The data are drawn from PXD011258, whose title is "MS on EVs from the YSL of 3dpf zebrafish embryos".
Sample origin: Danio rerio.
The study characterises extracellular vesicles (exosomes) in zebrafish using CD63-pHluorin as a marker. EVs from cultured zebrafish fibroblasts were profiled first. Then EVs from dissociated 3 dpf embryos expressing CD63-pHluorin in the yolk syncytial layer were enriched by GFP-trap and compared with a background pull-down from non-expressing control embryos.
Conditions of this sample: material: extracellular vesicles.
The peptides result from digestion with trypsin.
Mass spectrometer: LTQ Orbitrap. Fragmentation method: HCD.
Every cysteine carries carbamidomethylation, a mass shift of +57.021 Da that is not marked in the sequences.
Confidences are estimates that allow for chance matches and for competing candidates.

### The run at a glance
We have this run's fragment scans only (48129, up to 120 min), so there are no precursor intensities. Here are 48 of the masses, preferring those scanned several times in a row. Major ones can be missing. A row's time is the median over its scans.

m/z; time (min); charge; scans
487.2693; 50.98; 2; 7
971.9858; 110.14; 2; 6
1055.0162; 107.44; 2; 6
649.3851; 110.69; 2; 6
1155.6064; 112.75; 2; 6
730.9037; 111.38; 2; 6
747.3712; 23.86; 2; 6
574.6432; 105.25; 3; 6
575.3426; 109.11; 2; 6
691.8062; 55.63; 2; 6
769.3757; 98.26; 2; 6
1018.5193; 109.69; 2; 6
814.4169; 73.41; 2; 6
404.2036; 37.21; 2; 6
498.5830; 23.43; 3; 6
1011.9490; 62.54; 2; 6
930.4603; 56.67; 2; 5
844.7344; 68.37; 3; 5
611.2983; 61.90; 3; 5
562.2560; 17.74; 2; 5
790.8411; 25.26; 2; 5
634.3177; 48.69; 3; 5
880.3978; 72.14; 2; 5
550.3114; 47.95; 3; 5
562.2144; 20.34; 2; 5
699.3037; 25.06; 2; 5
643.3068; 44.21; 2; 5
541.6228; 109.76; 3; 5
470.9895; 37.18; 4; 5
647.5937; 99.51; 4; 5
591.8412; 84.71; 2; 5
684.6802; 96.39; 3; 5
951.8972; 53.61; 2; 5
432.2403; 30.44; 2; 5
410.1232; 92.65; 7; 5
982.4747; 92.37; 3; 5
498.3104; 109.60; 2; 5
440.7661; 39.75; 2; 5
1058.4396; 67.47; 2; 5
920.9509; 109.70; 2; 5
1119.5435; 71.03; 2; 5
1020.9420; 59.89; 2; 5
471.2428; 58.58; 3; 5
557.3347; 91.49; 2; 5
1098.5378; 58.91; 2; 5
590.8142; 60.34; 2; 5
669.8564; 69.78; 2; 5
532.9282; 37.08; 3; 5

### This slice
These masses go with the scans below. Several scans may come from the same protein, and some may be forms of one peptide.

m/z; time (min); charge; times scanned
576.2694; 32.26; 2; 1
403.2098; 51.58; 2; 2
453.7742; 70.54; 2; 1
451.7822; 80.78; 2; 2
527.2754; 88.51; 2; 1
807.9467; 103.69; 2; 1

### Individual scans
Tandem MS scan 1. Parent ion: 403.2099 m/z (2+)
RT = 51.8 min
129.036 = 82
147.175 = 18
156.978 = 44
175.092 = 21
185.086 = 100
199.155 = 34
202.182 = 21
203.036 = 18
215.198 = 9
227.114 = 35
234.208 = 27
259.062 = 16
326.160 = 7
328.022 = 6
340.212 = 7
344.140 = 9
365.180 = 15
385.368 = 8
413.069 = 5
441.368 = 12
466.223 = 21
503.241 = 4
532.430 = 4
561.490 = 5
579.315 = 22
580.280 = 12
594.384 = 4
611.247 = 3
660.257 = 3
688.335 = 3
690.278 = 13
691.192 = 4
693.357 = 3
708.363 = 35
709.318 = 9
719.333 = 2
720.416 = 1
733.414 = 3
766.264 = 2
Peak assignments:
y3	365.18
y4	466.22
y5	579.32
y6	708.36
Putative peptide: PEITMSK, 0.90

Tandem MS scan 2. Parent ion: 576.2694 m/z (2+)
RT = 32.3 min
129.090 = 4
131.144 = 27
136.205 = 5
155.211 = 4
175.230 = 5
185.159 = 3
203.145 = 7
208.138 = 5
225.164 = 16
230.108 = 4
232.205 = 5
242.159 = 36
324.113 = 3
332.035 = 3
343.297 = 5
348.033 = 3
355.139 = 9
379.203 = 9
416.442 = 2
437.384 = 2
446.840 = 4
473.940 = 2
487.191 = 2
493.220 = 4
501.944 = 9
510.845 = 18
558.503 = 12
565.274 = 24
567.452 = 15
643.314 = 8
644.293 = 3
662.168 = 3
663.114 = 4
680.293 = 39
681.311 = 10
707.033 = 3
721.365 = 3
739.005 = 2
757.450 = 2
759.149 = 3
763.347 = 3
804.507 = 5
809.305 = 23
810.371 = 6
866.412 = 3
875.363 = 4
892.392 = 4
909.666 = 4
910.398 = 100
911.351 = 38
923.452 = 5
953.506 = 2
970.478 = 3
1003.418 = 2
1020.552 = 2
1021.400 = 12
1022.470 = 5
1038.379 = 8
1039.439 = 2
Peak assignments:
y3	379.20
y5	565.27
y6	680.29
y8	910.40
b2	242.16
b6	644.29
y8-H2O	892.39
y9-NH3	1021.40
Putative peptide: LQTEN[+0.9840]GEFGR, 0.99

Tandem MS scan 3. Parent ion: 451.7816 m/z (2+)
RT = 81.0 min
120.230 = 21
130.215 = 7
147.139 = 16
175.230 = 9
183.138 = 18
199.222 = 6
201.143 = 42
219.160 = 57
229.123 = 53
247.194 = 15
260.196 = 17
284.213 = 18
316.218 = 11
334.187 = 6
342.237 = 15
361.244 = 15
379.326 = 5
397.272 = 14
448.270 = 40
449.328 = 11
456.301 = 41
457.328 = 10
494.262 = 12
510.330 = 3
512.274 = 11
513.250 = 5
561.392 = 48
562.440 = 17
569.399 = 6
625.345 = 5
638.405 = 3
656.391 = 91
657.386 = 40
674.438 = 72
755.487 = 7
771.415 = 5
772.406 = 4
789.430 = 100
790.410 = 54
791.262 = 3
Peak assignments:
y2	260.20
y3	361.24
y4	448.27
y6	674.44
b2	229.12
b6-H2O	625.35
Putative peptide: IDILSTIK, 0.99

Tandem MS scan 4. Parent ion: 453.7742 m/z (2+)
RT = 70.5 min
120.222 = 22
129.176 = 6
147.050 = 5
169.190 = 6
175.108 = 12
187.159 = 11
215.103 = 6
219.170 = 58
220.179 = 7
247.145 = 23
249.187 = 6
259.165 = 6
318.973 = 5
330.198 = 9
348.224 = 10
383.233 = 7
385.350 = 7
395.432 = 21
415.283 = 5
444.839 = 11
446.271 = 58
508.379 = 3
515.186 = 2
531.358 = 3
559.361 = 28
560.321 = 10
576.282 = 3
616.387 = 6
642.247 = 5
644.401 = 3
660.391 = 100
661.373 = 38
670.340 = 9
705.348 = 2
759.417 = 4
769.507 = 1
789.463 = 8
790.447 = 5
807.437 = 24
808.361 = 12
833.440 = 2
Peak assignments:
y4	446.27
y5	559.36
y6	660.39
b2	247.15
y7-H2O	789.46
y7-NH3	790.45
Putative peptide: VFTIGITR, 0.90

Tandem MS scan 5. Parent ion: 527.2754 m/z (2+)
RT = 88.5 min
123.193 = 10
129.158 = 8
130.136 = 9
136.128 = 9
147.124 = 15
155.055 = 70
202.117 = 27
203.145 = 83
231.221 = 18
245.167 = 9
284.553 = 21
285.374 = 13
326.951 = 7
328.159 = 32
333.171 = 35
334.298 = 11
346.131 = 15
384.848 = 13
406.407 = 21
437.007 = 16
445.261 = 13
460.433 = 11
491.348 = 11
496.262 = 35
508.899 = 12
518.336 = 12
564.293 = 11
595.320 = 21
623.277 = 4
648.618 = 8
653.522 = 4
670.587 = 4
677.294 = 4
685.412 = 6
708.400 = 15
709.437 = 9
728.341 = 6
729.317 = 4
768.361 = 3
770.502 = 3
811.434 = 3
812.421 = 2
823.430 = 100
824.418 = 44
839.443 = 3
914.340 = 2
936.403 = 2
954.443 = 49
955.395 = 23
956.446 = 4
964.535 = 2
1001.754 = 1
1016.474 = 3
Peak assignments:
y3	496.26
y4	595.32
y5	708.40
y6	823.43
y7	954.44
b3	346.13
Putative peptide: VMDLVYWK, 0.99

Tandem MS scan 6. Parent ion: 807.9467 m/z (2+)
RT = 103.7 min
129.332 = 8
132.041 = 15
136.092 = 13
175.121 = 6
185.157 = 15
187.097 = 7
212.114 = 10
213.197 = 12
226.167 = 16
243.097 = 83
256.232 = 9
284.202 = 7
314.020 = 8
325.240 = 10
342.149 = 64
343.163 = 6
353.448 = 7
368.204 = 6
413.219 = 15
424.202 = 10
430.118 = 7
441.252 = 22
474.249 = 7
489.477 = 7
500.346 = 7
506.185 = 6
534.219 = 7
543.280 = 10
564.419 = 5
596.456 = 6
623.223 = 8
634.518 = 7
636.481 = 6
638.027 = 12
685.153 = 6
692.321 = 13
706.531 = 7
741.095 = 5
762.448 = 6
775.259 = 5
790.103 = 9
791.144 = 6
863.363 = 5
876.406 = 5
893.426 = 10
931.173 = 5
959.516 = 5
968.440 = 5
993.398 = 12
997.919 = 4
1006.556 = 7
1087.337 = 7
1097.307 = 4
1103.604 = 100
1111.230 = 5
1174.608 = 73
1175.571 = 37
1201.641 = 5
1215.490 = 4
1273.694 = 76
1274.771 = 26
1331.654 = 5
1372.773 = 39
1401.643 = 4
Peak assignments:
y1	175.12
y8	1006.56
y9	1103.60
y10	1174.61
y11	1273.69
y12	1372.77
b4	441.25
b4-NH3	424.20
Putative peptide: NQVVAPLTEELVFR, 0.90

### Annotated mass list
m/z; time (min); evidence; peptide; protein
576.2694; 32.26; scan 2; LQTEN[+0.9840]GEFGR; myhz1.1
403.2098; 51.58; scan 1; PEITMSK; vtg1
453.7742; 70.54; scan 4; VFTIGITR; col28a2a
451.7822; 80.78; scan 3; IDILSTIK; apobb.1
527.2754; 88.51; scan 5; VMDLVYWK; rtn2a
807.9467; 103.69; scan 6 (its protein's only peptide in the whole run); NQVVAPLTEELVFR; rce1a (rests on one peptide)